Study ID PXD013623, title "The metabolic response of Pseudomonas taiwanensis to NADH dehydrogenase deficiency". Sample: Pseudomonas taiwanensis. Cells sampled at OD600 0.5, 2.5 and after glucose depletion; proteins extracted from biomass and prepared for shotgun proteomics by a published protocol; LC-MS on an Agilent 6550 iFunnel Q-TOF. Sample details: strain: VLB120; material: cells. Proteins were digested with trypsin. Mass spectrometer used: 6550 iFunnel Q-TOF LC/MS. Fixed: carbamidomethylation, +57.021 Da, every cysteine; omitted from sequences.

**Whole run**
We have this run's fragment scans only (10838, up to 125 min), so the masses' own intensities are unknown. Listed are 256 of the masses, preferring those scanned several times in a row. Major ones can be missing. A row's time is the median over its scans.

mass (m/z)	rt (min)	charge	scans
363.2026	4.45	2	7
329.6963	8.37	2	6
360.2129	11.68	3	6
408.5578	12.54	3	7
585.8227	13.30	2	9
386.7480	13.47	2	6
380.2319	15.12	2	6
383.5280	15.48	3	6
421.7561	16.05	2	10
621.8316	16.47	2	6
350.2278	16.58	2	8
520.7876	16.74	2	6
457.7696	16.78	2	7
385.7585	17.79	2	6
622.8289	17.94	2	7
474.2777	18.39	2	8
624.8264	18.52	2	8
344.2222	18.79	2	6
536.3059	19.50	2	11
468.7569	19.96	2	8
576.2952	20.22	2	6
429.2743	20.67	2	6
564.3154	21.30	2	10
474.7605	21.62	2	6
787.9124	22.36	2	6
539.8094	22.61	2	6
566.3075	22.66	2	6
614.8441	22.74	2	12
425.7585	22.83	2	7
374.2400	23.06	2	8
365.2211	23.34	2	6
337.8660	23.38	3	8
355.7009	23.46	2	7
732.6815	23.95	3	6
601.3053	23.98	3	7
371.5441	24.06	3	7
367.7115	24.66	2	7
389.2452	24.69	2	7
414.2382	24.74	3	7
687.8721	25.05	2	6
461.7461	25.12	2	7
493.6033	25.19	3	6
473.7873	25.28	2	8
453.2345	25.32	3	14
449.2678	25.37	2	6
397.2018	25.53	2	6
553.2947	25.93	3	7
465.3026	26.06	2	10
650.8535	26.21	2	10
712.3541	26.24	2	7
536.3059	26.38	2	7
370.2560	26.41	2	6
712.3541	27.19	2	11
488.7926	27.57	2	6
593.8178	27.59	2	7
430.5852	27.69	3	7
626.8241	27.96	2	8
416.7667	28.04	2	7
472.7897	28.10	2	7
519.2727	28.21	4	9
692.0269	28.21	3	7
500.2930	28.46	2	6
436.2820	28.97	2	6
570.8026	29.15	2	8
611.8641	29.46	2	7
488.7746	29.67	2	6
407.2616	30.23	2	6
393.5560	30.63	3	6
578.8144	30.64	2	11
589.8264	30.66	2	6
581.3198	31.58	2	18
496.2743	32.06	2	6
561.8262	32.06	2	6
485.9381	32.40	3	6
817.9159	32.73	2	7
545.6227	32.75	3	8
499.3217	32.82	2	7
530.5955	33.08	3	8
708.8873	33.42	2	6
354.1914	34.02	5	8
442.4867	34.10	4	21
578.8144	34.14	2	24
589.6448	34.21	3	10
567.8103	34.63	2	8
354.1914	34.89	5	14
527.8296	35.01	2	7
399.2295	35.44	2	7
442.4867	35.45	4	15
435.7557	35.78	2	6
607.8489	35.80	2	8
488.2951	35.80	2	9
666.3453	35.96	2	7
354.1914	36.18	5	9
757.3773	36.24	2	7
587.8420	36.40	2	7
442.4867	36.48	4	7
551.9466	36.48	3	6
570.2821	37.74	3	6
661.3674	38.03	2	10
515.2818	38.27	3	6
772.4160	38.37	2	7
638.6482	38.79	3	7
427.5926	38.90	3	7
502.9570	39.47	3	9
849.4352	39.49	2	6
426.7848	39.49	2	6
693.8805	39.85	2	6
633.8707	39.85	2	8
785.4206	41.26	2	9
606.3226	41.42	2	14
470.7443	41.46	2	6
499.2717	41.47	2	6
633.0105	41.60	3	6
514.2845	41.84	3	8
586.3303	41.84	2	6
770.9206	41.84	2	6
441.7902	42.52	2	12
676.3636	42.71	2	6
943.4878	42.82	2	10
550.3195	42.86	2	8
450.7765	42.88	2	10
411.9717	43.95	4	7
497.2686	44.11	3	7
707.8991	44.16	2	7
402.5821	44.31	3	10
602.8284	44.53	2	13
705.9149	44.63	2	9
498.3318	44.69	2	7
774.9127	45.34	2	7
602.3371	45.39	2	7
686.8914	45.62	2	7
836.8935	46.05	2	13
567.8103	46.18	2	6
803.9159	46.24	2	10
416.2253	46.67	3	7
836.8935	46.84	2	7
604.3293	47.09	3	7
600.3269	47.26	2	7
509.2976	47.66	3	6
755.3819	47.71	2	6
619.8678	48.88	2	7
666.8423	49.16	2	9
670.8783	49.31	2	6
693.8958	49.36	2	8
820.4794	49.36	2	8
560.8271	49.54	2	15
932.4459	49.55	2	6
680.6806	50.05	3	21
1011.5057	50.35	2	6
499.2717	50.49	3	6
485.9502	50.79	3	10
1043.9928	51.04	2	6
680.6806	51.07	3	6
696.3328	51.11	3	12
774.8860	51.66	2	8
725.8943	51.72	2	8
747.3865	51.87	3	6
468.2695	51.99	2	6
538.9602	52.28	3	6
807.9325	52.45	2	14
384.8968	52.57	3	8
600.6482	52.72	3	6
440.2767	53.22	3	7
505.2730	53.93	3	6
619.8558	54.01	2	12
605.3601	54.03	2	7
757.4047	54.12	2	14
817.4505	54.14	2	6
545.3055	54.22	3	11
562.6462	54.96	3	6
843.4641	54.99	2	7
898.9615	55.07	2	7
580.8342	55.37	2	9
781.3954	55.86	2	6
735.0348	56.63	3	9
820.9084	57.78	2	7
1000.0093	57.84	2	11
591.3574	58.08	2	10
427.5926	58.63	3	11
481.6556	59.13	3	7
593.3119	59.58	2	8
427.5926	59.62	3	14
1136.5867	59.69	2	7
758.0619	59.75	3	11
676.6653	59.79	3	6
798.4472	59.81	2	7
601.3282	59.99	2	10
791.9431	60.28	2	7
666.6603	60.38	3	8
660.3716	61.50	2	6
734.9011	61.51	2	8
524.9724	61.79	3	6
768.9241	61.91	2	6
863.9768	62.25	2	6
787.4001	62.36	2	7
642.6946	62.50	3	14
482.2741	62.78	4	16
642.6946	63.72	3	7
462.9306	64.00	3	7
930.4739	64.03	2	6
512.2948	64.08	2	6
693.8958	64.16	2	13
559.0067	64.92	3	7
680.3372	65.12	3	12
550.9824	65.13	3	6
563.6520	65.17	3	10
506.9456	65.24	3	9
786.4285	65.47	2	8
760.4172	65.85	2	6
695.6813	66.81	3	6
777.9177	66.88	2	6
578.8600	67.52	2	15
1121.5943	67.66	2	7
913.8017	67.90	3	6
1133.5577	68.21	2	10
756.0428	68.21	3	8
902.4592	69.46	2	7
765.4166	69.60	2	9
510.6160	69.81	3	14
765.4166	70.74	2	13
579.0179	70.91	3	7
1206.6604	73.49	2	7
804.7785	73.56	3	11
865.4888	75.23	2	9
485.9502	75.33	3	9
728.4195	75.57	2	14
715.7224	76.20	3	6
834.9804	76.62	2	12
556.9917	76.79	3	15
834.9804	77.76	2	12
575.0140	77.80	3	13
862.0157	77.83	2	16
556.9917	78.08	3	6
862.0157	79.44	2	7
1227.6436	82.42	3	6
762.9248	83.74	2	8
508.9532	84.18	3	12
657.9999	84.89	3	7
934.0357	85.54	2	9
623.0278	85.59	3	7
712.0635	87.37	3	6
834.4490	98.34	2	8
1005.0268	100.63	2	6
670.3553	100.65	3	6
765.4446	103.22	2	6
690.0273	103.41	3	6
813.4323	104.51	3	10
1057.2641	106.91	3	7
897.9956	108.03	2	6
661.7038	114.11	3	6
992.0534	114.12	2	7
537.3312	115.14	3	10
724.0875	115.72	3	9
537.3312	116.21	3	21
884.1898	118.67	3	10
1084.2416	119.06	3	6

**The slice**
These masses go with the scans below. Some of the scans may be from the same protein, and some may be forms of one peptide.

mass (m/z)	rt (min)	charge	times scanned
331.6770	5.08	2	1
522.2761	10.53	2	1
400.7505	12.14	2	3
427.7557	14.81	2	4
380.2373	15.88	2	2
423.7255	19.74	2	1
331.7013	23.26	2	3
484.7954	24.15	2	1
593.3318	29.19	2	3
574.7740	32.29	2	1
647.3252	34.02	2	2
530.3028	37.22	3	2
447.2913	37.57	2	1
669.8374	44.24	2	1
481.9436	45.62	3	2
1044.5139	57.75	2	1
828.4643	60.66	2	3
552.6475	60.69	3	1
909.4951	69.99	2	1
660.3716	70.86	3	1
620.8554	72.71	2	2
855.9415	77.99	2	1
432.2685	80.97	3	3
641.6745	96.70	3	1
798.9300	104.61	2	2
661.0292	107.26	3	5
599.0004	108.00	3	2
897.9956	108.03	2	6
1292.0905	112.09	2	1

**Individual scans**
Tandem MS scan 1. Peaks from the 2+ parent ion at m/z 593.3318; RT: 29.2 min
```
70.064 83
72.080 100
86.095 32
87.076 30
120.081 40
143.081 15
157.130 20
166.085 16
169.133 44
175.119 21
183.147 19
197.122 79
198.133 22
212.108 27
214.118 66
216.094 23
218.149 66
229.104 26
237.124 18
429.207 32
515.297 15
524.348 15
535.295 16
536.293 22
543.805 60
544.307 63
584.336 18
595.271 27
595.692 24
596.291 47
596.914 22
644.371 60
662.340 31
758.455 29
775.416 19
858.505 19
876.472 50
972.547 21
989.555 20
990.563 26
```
Putative IDs:
- VPLTLTVEDAK | fairly confident, 85%
- VNNTLGADILR | doubtful, 10%
More than one sequence is compatible with the scan.
Labelled peaks for the leading candidate:
y2 +AK 218.149
y6 662.340
y7 +L 775.416
y8 +T 876.472
y9 +L 989.555
y10^2 +P 543.805
b5 524.348
y10-17^2 535.295
a2 169.133
parent-18^2 584.336
immonium P 70.064
immonium V 72.080
immonium L/I 86.095
y10^2 isotope 544.307

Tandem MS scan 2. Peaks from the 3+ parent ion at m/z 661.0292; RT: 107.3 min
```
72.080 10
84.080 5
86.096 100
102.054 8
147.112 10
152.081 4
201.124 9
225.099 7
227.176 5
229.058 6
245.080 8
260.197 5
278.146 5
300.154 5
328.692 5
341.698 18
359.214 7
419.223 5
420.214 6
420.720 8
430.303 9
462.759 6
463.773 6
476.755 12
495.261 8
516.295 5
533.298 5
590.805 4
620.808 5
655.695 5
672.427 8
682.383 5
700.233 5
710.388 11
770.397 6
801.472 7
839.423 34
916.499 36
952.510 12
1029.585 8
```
Putative IDs:
- DIRDPIELLDEIEAVLK | confident, 99%
Labelled peaks:
y1 +K 147.112
y2 +L 260.197
y4 +AV 430.303
y6 +IE 672.427
y7 +E 801.472
y8 +D 916.499
y9 +L 1029.585
b6 710.388
b7 +E 839.423
b7^2 420.214
b8 +L 952.510
b8^2 476.755
b9^2 +L 533.298
b10^2 +D 590.805
a2 201.124
a6 682.383
internal LL 227.176
internal EAV 300.154
immonium V 72.080
immonium K-17 84.080
immonium L/I 86.096
immonium E 102.054

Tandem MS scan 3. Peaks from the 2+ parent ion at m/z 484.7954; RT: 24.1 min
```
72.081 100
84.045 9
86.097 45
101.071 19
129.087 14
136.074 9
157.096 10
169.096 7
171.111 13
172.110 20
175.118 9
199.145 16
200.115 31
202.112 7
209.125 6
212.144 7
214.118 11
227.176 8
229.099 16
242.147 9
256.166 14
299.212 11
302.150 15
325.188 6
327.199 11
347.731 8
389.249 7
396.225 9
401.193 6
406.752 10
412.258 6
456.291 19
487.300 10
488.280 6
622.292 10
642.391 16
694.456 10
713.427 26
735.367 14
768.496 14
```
Putative IDs:
- VGVASVPALR | confident, 99%
Labelled peaks:
y1 +R 175.118
y4 +PAL 456.291
y6 +SV 642.391
y7 +A 713.427
y8^2 +V 406.752
b2 +VG 157.096
b3 +V 256.166
b4 +A 327.199
b5-18 396.225
internal PA 169.096
internal VA 171.111
immonium V 72.081
immonium L/I 86.097

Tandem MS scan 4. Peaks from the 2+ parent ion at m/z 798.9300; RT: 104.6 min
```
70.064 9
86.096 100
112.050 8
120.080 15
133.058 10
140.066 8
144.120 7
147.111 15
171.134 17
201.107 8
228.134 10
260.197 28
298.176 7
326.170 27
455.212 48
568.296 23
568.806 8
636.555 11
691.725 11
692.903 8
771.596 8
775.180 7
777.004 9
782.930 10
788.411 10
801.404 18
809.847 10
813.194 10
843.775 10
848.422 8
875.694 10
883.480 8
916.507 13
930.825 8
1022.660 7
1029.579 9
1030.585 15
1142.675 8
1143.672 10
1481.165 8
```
Relative to scan 2, this peptide measures about 384.22 Da lighter. The peaks in common include scan 2's y1, y2, y8 and y9. Shifted by that mass: that scan's b6 to 326.170 (b3 here), b7 to 455.212 (b4 here), b8 to 568.296 (b5 here).
Putative IDs:
- DPIELLDEIEAVLK | confident, 99%
Labelled peaks:
y1 +K 147.111
y2 +L 260.197
y8 916.507
y9 +L 1029.579
y10 +L 1142.675
y12^2 +IE 692.903
b3 +DPI 326.170
b4 +E 455.212
b5 +L 568.296
a3 298.176
immonium P 70.064
immonium L/I 86.096
y10 isotope 1143.672

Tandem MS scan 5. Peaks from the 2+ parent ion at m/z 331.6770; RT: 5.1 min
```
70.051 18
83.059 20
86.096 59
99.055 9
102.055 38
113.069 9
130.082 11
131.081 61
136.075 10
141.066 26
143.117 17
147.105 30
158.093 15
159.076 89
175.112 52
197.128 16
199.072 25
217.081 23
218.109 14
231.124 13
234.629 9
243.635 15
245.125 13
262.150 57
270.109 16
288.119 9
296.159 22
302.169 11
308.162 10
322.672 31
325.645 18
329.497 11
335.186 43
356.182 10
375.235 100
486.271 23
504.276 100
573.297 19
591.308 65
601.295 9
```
Putative IDs: not identified

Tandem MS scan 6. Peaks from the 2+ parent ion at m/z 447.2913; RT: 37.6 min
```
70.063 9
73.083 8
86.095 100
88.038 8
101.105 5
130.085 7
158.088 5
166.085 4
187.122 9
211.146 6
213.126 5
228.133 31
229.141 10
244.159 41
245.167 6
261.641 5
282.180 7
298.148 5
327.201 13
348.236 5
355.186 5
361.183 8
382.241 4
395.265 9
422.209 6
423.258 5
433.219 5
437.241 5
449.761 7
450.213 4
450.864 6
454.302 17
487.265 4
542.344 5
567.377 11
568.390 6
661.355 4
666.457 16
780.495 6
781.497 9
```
Putative IDs:
- LNVLPIPK | confident, 99%
Labelled peaks:
y4 454.302
y5 +L 567.377
y6 +V 666.457
y7 +N 780.495
b2 +LN 228.133
b3 +V 327.201
y1-17 130.085
y7-17^2 382.241
b4-17 423.258
immonium P 70.063
immonium L/I 86.095
immonium K 101.105

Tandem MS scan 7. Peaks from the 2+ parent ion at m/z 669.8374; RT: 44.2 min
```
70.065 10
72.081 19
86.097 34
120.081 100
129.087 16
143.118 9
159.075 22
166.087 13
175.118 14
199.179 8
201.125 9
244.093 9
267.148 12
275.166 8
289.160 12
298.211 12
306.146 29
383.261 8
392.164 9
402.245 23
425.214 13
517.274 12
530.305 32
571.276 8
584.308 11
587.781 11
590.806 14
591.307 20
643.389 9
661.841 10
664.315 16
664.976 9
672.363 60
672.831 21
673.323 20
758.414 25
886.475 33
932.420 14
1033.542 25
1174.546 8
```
Putative IDs:
- TGFFQDIQLNR | confident, 99%
Labelled peaks:
y1 +R 175.118
y2 +N 289.160
y3 +L 402.245
y4 +Q 530.305
y5 +I 643.389
y6 +D 758.414
y7 +Q 886.475
y8 +F 1033.542
y8^2 517.274
y9^2 +F 590.806
b2 +TG 159.075
b3 +F 306.146
internal QD 244.093
immonium L/I 86.097
immonium F 120.081
y9^2 isotope 591.307

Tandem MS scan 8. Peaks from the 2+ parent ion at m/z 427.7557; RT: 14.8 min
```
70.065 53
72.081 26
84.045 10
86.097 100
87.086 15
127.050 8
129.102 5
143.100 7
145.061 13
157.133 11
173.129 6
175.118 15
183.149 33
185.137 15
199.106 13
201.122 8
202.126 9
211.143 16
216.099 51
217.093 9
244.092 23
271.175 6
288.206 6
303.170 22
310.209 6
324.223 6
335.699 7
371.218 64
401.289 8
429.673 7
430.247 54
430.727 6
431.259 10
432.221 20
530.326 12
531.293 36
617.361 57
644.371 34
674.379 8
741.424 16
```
Putative IDs:
- LPLVEQR | fairly confident, 95%
Labelled peaks:
y1 +R 175.118
y3 +EQ 432.221
y4 +V 531.293
y5 +L 644.371
y6 +P 741.424
y6^2 371.218
b2 +LP 211.143
b3 +L 324.223
a2 183.149
internal PLV 310.209
immonium P 70.065
immonium V 72.081
immonium E-18 84.045
immonium L/I 86.097

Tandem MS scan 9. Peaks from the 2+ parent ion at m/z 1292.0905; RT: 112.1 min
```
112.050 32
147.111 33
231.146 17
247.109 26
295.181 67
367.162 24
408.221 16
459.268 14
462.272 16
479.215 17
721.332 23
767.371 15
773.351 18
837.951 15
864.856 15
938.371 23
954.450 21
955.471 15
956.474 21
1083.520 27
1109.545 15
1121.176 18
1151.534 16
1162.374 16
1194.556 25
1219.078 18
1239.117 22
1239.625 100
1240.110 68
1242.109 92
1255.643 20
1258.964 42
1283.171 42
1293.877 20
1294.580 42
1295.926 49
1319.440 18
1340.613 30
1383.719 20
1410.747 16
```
Putative IDs:
- YTVDEIFDFLEQEGDNFLNFK | fairly confident, 90%
Labelled peaks:
y1 +K 147.111
y3 +NF 408.221
y8 954.450
y9 +E 1083.520
y11 +EQ 1340.613
b4 479.215
b6 +EI 721.332
y10-17 1194.556
y19-17^2 1151.534
b2-18 247.109

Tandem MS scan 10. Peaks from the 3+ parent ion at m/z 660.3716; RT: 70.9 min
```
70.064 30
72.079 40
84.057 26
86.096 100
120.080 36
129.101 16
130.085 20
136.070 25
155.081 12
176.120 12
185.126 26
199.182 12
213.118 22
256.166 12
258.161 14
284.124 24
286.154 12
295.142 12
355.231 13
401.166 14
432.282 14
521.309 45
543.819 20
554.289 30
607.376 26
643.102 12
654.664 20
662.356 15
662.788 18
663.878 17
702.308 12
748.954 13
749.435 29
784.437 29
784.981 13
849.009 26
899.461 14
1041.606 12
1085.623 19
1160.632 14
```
Putative IDs:
- DPAQAALVKPISDAVAALTK | tentative, 60%
- something else | tentative, 40%
Labelled peaks:
y4 432.282
y11 1085.623
y15^2 748.954
b3 +DPA 284.124
y1-18 129.101
y1-17 130.085
b11-18^2 543.819
internal AAL 256.166
internal AALV 355.231
immonium P 70.064
immonium V 72.079
immonium L/I 86.096

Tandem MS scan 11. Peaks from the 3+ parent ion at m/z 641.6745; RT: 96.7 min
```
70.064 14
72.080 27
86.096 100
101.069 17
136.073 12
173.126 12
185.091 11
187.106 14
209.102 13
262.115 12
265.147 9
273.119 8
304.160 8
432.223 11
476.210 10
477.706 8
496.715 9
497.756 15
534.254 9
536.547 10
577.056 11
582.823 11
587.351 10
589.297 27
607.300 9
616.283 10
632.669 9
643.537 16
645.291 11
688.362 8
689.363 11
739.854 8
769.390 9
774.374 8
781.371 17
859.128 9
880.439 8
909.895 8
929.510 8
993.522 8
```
Putative IDs: unknown
Several fragments fit a peptide of similar m/z: AHPDVFNVLLQVLEDGR (3+, m/z 641.34): b2 209.102, y4 476.210, y5 589.297, y6 688.362, y8 929.510, b9 993.522

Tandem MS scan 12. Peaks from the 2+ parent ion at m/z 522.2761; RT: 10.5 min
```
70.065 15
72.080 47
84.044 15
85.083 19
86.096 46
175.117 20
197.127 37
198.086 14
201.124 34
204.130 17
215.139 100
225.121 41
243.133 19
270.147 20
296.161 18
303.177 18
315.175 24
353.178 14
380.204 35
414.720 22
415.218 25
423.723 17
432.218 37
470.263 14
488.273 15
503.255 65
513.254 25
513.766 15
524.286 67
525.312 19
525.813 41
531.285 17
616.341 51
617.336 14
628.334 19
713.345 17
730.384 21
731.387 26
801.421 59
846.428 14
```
Putative IDs:
- EIANLAEQR | confident, 99%
Labelled peaks:
y1 +R 175.117
y2 +Q 303.177
y3 +E 432.218
y4 +A 503.255
y5 +L 616.341
y6 +N 730.384
y7 +A 801.421
b2 +EI 243.133
b2-18 225.121
b3-18 296.161
a2 215.139
parent-17^2 513.766
immonium E-18 84.044
immonium L/I 86.096

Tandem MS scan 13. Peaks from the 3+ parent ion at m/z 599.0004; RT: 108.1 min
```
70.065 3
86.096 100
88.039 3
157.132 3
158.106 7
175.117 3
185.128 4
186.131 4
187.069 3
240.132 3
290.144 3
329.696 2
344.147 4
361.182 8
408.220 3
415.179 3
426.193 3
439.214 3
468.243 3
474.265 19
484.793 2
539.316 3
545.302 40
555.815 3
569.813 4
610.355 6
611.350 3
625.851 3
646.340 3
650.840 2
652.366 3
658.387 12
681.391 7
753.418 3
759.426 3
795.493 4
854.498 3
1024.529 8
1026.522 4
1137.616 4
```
Putative IDs:
- APASVLAALDDLLAIADR | confident, 99%
Labelled peaks:
y1 +R 175.117
y2 +D 290.144
y3 +A 361.182
y4 +I 474.265
y5 +A 545.302
y6 +L 658.387
y6^2 329.696
b3 +APA 240.132
b6 +SVL 539.316
b7 +A 610.355
b8 +A 681.391
b11 +LDD 1024.529
b12 +L 1137.616
b5-18 408.220
internal LA-28 157.132
internal LA 185.128
internal AD 187.069
internal LDD 344.147
internal ALDD 415.179
immonium P 70.065
immonium L/I 86.096
immonium D 88.039

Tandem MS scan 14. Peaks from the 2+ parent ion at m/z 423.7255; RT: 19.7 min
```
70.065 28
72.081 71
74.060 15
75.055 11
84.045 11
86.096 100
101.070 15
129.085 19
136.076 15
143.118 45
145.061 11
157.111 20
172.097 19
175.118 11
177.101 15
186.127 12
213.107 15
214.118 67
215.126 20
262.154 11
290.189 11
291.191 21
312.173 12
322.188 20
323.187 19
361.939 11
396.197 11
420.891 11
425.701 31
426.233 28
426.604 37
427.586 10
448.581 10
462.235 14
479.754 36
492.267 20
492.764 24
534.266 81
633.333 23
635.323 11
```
Putative IDs:
- VNVPDFR | confident, 98%
Labelled peaks:
y1 +R 175.118
y2 +F 322.188
y4 +PD 534.266
y5 +V 633.333
b2 +VN 214.118
immonium P 70.065
immonium V 72.081

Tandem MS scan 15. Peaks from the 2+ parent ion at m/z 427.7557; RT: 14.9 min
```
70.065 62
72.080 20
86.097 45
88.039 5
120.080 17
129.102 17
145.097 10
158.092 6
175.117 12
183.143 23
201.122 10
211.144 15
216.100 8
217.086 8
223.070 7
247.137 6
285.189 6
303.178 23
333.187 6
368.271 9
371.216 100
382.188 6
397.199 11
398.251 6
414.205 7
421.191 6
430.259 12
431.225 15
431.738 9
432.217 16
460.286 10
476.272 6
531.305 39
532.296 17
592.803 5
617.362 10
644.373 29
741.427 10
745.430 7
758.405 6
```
Same precursor as scan 8 and at about the same time. Shared peaks include that scan's b2, y1, y3, y5, y6 and y6^2.
Putative IDs:
- LPLVEQR | fairly confident, 95%
Labelled peaks:
y1 +R 175.117
y2 +Q 303.178
y3 +E 432.217
y5 +LV 644.373
y6 +P 741.427
y6^2 371.216
b2 +LP 211.144
y1-17 158.092
y3-18 414.205
immonium P 70.065
immonium V 72.080
immonium L/I 86.097

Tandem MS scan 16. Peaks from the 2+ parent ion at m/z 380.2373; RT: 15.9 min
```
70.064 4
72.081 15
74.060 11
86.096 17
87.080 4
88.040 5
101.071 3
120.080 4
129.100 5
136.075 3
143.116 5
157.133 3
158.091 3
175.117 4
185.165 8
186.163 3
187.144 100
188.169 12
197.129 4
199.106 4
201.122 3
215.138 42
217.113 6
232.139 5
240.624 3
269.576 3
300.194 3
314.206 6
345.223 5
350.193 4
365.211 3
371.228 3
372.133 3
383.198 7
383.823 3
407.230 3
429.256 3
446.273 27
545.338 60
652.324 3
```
Putative IDs:
- TLVTLGR | confident, 99%
Labelled peaks:
y1 +R 175.117
y2 +G 232.139
y3 +L 345.223
y4 +T 446.273
y5 +V 545.338
b2 +TL 215.138
b3 +V 314.206
y1-17 158.091
b2-18 197.129
a1 74.060
a2 187.144
parent-18^2 371.228
internal VT 201.122
immonium V 72.081
immonium L/I 86.096

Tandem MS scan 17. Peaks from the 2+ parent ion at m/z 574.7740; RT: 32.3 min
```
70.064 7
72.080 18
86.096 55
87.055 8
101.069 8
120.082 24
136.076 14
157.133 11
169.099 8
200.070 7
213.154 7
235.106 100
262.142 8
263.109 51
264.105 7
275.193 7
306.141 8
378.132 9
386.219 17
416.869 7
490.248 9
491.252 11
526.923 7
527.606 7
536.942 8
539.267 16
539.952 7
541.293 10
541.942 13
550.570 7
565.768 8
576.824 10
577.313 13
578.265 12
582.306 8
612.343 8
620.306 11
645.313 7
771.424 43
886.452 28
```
Putative IDs:
- DFDPALLDDK | fairly confident, 90%
Labelled peaks:
y2 +DK 262.142
y4 +LD 490.248
y7 +PAL 771.424
y7^2 386.219
y8 +D 886.452
b3 +DFD 378.132
a2 235.106
parent-18^2 565.768
internal PA 169.099
immonium P 70.064
immonium L/I 86.096
immonium F 120.082

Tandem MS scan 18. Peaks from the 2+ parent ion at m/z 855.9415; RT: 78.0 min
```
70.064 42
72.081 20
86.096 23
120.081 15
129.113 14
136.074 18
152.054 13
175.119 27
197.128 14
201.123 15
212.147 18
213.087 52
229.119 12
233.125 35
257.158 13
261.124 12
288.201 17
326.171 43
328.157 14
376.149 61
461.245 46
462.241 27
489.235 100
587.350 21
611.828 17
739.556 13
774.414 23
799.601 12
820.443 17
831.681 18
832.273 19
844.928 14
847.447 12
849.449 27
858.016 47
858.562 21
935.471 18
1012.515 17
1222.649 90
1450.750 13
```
Putative IDs:
- YPDLPLYFDLGELR | confident, 99%
Labelled peaks:
y1 +R 175.119
y2 +L 288.201
y5 +LGE 587.350
y7 +FD 849.449
y8 +Y 1012.515
y10 +PL 1222.649
y10^2 611.828
y12 +DL 1450.750
y13^2 +P 774.414
b2 +YP 261.124
b3 +D 376.149
b4 +L 489.235
a2 233.125
internal DL-28 201.123
internal PD 213.087
internal DL 229.119
internal PDL 326.171
immonium P 70.064
immonium L/I 86.096
immonium F 120.081
immonium R 129.113
immonium Y 136.074

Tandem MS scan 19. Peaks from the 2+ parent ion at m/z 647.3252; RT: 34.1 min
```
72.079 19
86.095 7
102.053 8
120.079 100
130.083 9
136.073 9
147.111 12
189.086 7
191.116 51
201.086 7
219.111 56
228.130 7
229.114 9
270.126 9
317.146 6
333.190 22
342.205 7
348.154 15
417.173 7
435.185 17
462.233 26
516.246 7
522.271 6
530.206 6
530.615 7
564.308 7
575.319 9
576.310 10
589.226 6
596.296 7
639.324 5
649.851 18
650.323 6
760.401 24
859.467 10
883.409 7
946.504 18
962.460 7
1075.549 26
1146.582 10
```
Putative IDs:
- FAESVNAIEWK | confident, 99%
Labelled peaks:
y1 +K 147.111
y2 +W 333.190
y3 +E 462.233
y4 +I 575.319
y6 +NA 760.401
y7 +V 859.467
y8 +S 946.504
y9 +E 1075.549
y10 +A 1146.582
b2 +FA 219.111
b3 +E 348.154
b4 +S 435.185
b4-18 417.173
b5-18 516.246
a2 191.116
internal AE 201.086
immonium V 72.079
immonium L/I 86.095
immonium F 120.079

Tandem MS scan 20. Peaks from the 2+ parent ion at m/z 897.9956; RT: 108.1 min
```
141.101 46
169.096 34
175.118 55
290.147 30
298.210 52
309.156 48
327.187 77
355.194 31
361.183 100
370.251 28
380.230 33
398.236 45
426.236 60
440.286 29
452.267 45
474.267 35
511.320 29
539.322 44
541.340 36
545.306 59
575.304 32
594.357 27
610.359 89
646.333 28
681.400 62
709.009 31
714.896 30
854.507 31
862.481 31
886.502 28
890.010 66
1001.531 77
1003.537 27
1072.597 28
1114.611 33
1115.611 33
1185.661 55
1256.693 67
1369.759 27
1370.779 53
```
The same neutral mass as scan 13, at another charge and at about the same time. Shared peaks include scan 13's b6, b7, b8, y1, y2, y3, y4 and y5.
Putative IDs:
- APASVLAALDDLLAIADR | confident, 99%
Labelled peaks:
y1 +R 175.118
y2 +D 290.147
y3 +A 361.183
y4 +I 474.267
y5 +A 545.306
y8 +DLL 886.502
y9 +D 1001.531
y10 +L 1114.611
y11 +A 1185.661
y12 +A 1256.693
y13 +L 1369.759
y17^2 862.481
b2 +AP 169.096
b5 +ASV 426.236
b6 +L 539.322
b7 +A 610.359
b8 +A 681.400
b4-18 309.156
a2 141.101
y10 isotope 1115.611

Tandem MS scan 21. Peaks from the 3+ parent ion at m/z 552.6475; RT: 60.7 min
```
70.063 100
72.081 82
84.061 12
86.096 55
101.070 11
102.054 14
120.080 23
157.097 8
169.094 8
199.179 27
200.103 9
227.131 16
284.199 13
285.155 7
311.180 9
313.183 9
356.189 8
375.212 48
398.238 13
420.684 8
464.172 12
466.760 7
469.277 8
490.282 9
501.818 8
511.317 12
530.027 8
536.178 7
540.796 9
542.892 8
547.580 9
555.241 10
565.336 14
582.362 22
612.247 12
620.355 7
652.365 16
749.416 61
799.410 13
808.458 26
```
Putative IDs:
- LLGVQAPEVPSFASLK | fairly confident, 90%
Labelled peaks:
y5 565.336
y6 +S 652.365
y7 +P 749.416
y7^2 375.212
b3 +LLG 284.199
b5 +VQ 511.317
b6 +A 582.362
b8 +PE 808.458
a2 199.179
internal GV 157.097
internal QA 200.103
internal GVQ 285.155
internal LGVQ 398.238
immonium P 70.063
immonium V 72.081
immonium L/I 86.096
immonium Q 101.070
immonium E 102.054
immonium F 120.080

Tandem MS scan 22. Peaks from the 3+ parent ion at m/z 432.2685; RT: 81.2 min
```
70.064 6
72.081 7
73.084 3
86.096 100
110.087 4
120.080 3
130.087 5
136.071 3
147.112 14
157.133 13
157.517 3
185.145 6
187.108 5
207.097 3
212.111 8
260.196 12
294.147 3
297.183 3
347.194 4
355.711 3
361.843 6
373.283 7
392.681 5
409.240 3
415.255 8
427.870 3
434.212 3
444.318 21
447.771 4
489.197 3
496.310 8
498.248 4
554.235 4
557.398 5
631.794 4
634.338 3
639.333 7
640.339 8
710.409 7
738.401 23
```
Putative IDs:
- LGIEPDLLLLAK | fairly confident, 85%
- something else | doubtful, 15%
Labelled peaks:
y1 +K 147.112
y4 +LLA 444.318
y5 +L 557.398
b7 738.401
y1-17 130.087
a7 710.409
immonium P 70.064
immonium L/I 86.096

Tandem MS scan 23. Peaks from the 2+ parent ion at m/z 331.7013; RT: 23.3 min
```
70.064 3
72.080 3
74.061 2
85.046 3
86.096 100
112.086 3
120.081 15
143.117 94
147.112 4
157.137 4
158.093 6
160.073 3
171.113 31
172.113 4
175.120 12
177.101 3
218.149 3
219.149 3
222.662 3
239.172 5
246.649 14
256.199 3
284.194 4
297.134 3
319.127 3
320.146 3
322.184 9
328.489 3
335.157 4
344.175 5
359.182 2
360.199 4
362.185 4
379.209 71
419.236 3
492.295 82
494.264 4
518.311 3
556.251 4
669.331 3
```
Putative IDs: no confident match

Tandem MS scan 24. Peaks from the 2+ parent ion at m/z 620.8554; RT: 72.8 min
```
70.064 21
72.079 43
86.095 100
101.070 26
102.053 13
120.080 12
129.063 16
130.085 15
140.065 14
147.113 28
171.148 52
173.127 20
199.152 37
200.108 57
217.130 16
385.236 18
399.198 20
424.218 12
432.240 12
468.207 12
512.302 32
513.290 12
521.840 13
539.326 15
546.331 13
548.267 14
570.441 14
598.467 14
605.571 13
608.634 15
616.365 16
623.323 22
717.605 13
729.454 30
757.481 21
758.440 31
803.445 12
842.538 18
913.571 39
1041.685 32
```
Putative IDs:
- GAAQALLALLDGK | fairly confident, 90%
Labelled peaks:
y1 +K 147.113
y4 +LDG 432.240
y6 +AL 616.365
y7 +L 729.454
y8 +L 842.538
y9 +A 913.571
b5 399.198
y1-17 130.085
a2 101.070
immonium L/I 86.095

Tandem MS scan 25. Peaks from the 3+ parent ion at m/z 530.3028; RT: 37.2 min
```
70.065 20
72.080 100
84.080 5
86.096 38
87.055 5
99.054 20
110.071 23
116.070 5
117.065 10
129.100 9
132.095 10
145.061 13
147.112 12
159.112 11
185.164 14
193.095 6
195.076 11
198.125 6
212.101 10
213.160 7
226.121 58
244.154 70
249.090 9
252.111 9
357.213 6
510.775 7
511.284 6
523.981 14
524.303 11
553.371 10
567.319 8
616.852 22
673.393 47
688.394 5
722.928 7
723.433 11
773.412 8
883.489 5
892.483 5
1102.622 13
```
Putative IDs:
- GSVLVLHGASDPLVPK | confident, 99%
Labelled peaks:
y1 +K 147.112
y5 553.371
y9 883.489
y10^2 +H 510.775
y11^2 +L 567.319
y12^2 +V 616.852
y13^2 +L 673.393
y14^2 +V 722.928
b2 +GS 145.061
b4 +VL 357.213
y1-18 129.100
b3-18 226.121
a2 117.065
parent-18^3 524.303
internal VL-28 185.164
internal VL 213.160
immonium P 70.065
immonium V 72.080
immonium K-17 84.080
immonium L/I 86.096
immonium H 110.071
y14^2 isotope 723.433

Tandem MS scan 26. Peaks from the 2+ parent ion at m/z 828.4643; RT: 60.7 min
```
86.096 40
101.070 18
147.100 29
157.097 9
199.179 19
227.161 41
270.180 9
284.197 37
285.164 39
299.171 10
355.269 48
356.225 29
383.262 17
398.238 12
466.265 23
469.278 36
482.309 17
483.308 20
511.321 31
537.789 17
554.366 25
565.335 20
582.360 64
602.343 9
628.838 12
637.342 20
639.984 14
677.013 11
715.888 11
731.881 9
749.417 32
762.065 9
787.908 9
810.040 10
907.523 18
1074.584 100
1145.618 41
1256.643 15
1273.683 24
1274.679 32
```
Same neutral mass as scan 21, at another charge and at about the same time. Recurring here: that scan's b3, b5, b6, y5 and y7.
Putative IDs:
- LLGVQAPEVPSFASLK | fairly confident, 90%
Labelled peaks:
y5 565.335
y7 +PS 749.417
y10 +PEV 1074.584
y10^2 537.789
y11 +A 1145.618
y12 +Q 1273.683
y12^2 637.342
b3 +LLG 284.197
b4 +V 383.262
b5 +Q 511.321
b6 +A 582.360
b9 +PEV 907.523
y12-17 1256.643
y12-17^2 628.838
a2 199.179
a4 355.269
a6 554.366
internal GV 157.097
internal LGV 270.180
internal VQA 299.171
internal LGVQ 398.238
immonium L/I 86.096
immonium Q 101.070
y12 isotope 1274.679

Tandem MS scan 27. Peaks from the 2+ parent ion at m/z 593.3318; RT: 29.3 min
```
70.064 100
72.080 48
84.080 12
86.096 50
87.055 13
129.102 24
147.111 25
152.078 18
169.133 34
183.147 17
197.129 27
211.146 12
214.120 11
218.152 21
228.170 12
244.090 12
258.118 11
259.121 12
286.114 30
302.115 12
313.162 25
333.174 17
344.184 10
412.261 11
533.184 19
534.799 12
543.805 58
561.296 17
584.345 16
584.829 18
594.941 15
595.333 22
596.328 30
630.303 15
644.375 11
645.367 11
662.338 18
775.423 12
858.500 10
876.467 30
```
Same precursor as scan 1 and at about the same time. Recurring here: scan 1's y2, y6, y7, y8 and y10^2.
Putative IDs:
- VPLTLTVEDAK | fairly confident, 90%
Labelled peaks:
y1 +K 147.111
y2 +A 218.152
y3 +D 333.174
y5 +VE 561.296
y6 +T 662.338
y7 +L 775.423
y8 +T 876.467
y10^2 +PL 543.805
b2 +VP 197.129
y1-18 129.102
y10-18^2 534.799
a2 169.133
parent-18^2 584.345
parent-17^2 584.829
internal PL 211.146
immonium P 70.064
immonium V 72.080
immonium K-17 84.080
immonium L/I 86.096

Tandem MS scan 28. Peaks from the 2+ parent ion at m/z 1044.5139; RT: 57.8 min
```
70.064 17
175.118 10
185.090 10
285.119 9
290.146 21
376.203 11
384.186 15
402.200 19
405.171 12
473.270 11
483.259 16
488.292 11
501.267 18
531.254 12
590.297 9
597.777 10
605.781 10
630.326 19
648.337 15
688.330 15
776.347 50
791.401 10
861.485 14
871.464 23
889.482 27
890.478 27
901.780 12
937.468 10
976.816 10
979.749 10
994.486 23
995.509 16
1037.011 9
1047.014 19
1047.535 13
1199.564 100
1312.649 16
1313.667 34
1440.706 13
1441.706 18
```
Putative IDs:
- VSAGSVFGALPLNVGDQADDR | fairly confident, 90%
Labelled peaks:
y1 +R 175.118
y2 +D 290.146
y3 +D 405.171
y11 1199.564
y12 +L 1312.649
y14 +GA 1440.706
b5 402.200
b6 +V 501.267
b7 +F 648.337
b10 +GAL 889.482
b5-18 384.186
b6-18 483.259
b7-18 630.326
b10-18 871.464
a6 473.270
a10 861.485
immonium P 70.064
b10 isotope 890.478
y14 isotope 1441.706

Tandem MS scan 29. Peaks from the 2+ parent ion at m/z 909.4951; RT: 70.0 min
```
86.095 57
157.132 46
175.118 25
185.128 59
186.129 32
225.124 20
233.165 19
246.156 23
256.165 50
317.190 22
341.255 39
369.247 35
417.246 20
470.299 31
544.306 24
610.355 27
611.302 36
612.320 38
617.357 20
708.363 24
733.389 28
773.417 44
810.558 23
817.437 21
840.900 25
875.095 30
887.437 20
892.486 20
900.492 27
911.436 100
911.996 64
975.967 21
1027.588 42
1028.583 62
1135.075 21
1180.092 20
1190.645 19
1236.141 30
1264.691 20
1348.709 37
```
Putative IDs:
- LAAITGTYPELASLLER | confident, 99%
Labelled peaks:
y1 +R 175.118
y3 +LE 417.246
y5 +SL 617.357
y9 1027.588
y10 +Y 1190.645
y12 +GT 1348.709
y15^2 +AIT 817.437
b2 +LA 185.128
b3 +A 256.165
b4 +I 369.247
b5 +T 470.299
b7-18 610.355
b8-18 773.417
a2 157.132
a4 341.255
parent-18^2 900.492
immonium L/I 86.095

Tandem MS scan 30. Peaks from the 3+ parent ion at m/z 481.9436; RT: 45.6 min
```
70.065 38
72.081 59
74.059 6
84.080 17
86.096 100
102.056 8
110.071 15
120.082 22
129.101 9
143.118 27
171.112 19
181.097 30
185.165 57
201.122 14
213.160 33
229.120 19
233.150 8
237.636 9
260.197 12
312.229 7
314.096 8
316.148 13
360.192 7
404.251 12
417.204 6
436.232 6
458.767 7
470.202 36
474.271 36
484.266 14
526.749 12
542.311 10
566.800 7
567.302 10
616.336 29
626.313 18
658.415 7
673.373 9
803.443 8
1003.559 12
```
Putative IDs:
- VIVESLVYHLSGK | confident, 99%
Labelled peaks:
y1^2 +K 74.059
y4 +LSG 404.251
y7 +VYH 803.443
y8^2 +L 458.767
y9 +S 1003.559
y10^2 +E 566.800
y11^2 +V 616.336
b2 +VI 213.160
b3 +V 312.229
y1-18 129.101
a2 185.165
internal SL 201.122
internal VE 229.120
immonium V 72.081
immonium K-17 84.080
immonium L/I 86.096
immonium E 102.056
immonium H 110.071
y10^2 isotope 567.302

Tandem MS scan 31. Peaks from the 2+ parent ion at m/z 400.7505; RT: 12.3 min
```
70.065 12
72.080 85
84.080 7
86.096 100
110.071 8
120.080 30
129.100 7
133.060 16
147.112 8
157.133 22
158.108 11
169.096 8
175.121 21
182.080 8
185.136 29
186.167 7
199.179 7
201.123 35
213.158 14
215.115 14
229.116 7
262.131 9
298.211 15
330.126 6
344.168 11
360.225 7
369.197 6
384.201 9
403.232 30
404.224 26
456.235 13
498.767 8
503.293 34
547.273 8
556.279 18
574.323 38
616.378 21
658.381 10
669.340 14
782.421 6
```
Putative IDs:
- ALIVAASR | fairly confident, 95%
Labelled peaks:
y1 +R 175.121
y4 +AAS 404.224
y5 +V 503.293
y6 +I 616.378
b3 +ALI 298.211
a2 157.133
internal IV 213.158
immonium V 72.080
immonium L/I 86.096

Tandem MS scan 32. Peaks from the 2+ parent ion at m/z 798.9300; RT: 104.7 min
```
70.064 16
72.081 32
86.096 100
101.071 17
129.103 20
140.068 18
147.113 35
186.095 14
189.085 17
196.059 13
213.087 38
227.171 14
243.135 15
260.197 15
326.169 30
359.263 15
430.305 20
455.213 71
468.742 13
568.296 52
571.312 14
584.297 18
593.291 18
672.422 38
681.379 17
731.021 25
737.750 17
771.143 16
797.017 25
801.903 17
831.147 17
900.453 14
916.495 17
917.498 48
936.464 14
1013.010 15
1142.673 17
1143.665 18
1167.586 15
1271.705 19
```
Same precursor as scan 4 and at about the same time. Shared peaks include that scan's b3, b4, b5, y1, y2, y8 and y10.
Putative IDs:
- DPIELLDEIEAVLK | confident, 99%
Labelled peaks:
y1 +K 147.113
y2 +L 260.197
y3 +V 359.263
y4 +A 430.305
y6 +IE 672.422
y8 +DE 916.495
y10 +LL 1142.673
y11 +E 1271.705
b2 +DP 213.087
b3 +I 326.169
b4 +E 455.213
b5 +L 568.296
b6 +L 681.379
b10 1167.586
y1-18 129.103
internal IE 243.135
immonium P 70.064
immonium V 72.081
immonium L/I 86.096

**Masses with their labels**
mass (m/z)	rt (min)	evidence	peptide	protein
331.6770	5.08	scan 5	not assigned	-
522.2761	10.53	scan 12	EIANLAEQR	Periplasmic chaperone PpiD (A0ABR6V839)
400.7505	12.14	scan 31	ALIVAASR	pdxJ
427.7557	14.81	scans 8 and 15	LPLVEQR	Periplasmic chaperone PpiD (A0ABR6V839)
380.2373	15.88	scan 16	TLVTLGR	hisZ
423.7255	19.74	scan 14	VNVPDFR	FAD-binding oxidoreductase (A0ABR6VBB9)
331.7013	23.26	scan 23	not assigned	-
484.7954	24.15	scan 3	VGVASVPALR	FAD-binding oxidoreductase (A0ABR6VBB9)
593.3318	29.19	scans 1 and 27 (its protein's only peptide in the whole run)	VPLTLTVEDAK	Copper chaperone PCu(A)C (A0ABR6V1C3) (rests on one peptide)
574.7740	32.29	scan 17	DFDPALLDDK	Periplasmic chaperone PpiD (A0ABR6V839)
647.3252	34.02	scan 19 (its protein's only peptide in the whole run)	FAESVNAIEWK	fabD (rests on one peptide)
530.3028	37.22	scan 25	GSVLVLHGASDPLVPK	Dienelactone hydrolase family protein (A0A7L9GF07)
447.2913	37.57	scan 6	LNVLPIPK	FAD-binding oxidoreductase (A0ABR6VBB9)
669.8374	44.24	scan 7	TGFFQDIQLNR	a variant or close relative of bamA
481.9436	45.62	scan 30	VIVESLVYHLSGK	Dienelactone hydrolase family protein (A0A7L9GF07)
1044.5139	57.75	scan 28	VSAGSVFGALPLNVGDQADDR	bamA
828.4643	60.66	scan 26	LLGVQAPEVPSFASLK	Periplasmic chaperone PpiD (A0ABR6V839)
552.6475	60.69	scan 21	LLGVQAPEVPSFASLK	Periplasmic chaperone PpiD (A0ABR6V839)
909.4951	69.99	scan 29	LAAITGTYPELASLLER	mutS
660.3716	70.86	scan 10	DPAQAALVKPISDAVAALTK (uncertain)	FAD-binding oxidoreductase (A0ABR6VBB9), if the peptide is right
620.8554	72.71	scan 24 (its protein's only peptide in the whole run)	GAAQALLALLDGK	LacI family DNA-binding transcriptional regulator (A0ABR6V222) (rests on one peptide)
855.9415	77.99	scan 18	YPDLPLYFDLGELR	hisZ
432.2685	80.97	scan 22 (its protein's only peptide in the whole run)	LGIEPDLLLLAK	Aspartate aminotransferase family protein (A0A7L9GEQ3) (rests on one peptide)
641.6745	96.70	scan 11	not assigned	-
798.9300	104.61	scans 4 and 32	DPIELLDEIEAVLK	prfC
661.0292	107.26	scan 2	DIRDPIELLDEIEAVLK	prfC
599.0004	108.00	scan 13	APASVLAALDDLLAIADR	hisZ
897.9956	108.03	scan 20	APASVLAALDDLLAIADR	hisZ
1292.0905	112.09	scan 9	YTVDEIFDFLEQEGDNFLNFK	bamA

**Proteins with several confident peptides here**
- Scans 2, 4 and 32: 2 peptides of Peptide chain release factor 3 (prfC, A0ABR6V4N3). These scans cover residues 145-161 of its 527 residues.
- Scans 3, 6 and 14: 3 peptides of FAD-binding oxidoreductase (HU747_17820, A0ABR6VBB9). These scans cover residues 274-281, 679-685 and 761-770 of its 1006 residues. Scan 10 may belong here too.
- Scans 7, 9 and 28: 3 peptides of Outer membrane protein assembly factor BamA (bamA, A0A7L9GM43) or of its close relatives.
- Scans 8, 12, 15, 17, 21 and 26: 4 peptides of Periplasmic chaperone PpiD (HU747_13960, A0ABR6V839). These scans cover residues 74-83, 257-265, 359-374 and 383-389 of its 623 residues.
- Scans 13, 16, 18 and 20: 3 peptides of ATP phosphoribosyltransferase regulatory subunit (hisZ, A0ABR6V2Q8). These scans cover residues 236-253, 258-271 and 320-326 of its 395 residues.
- Scans 25 and 30: 2 peptides of Dienelactone hydrolase family protein (ICN73_24265, A0A7L9GF07). These scans cover residues 4-16 and 162-177 of its 241 residues.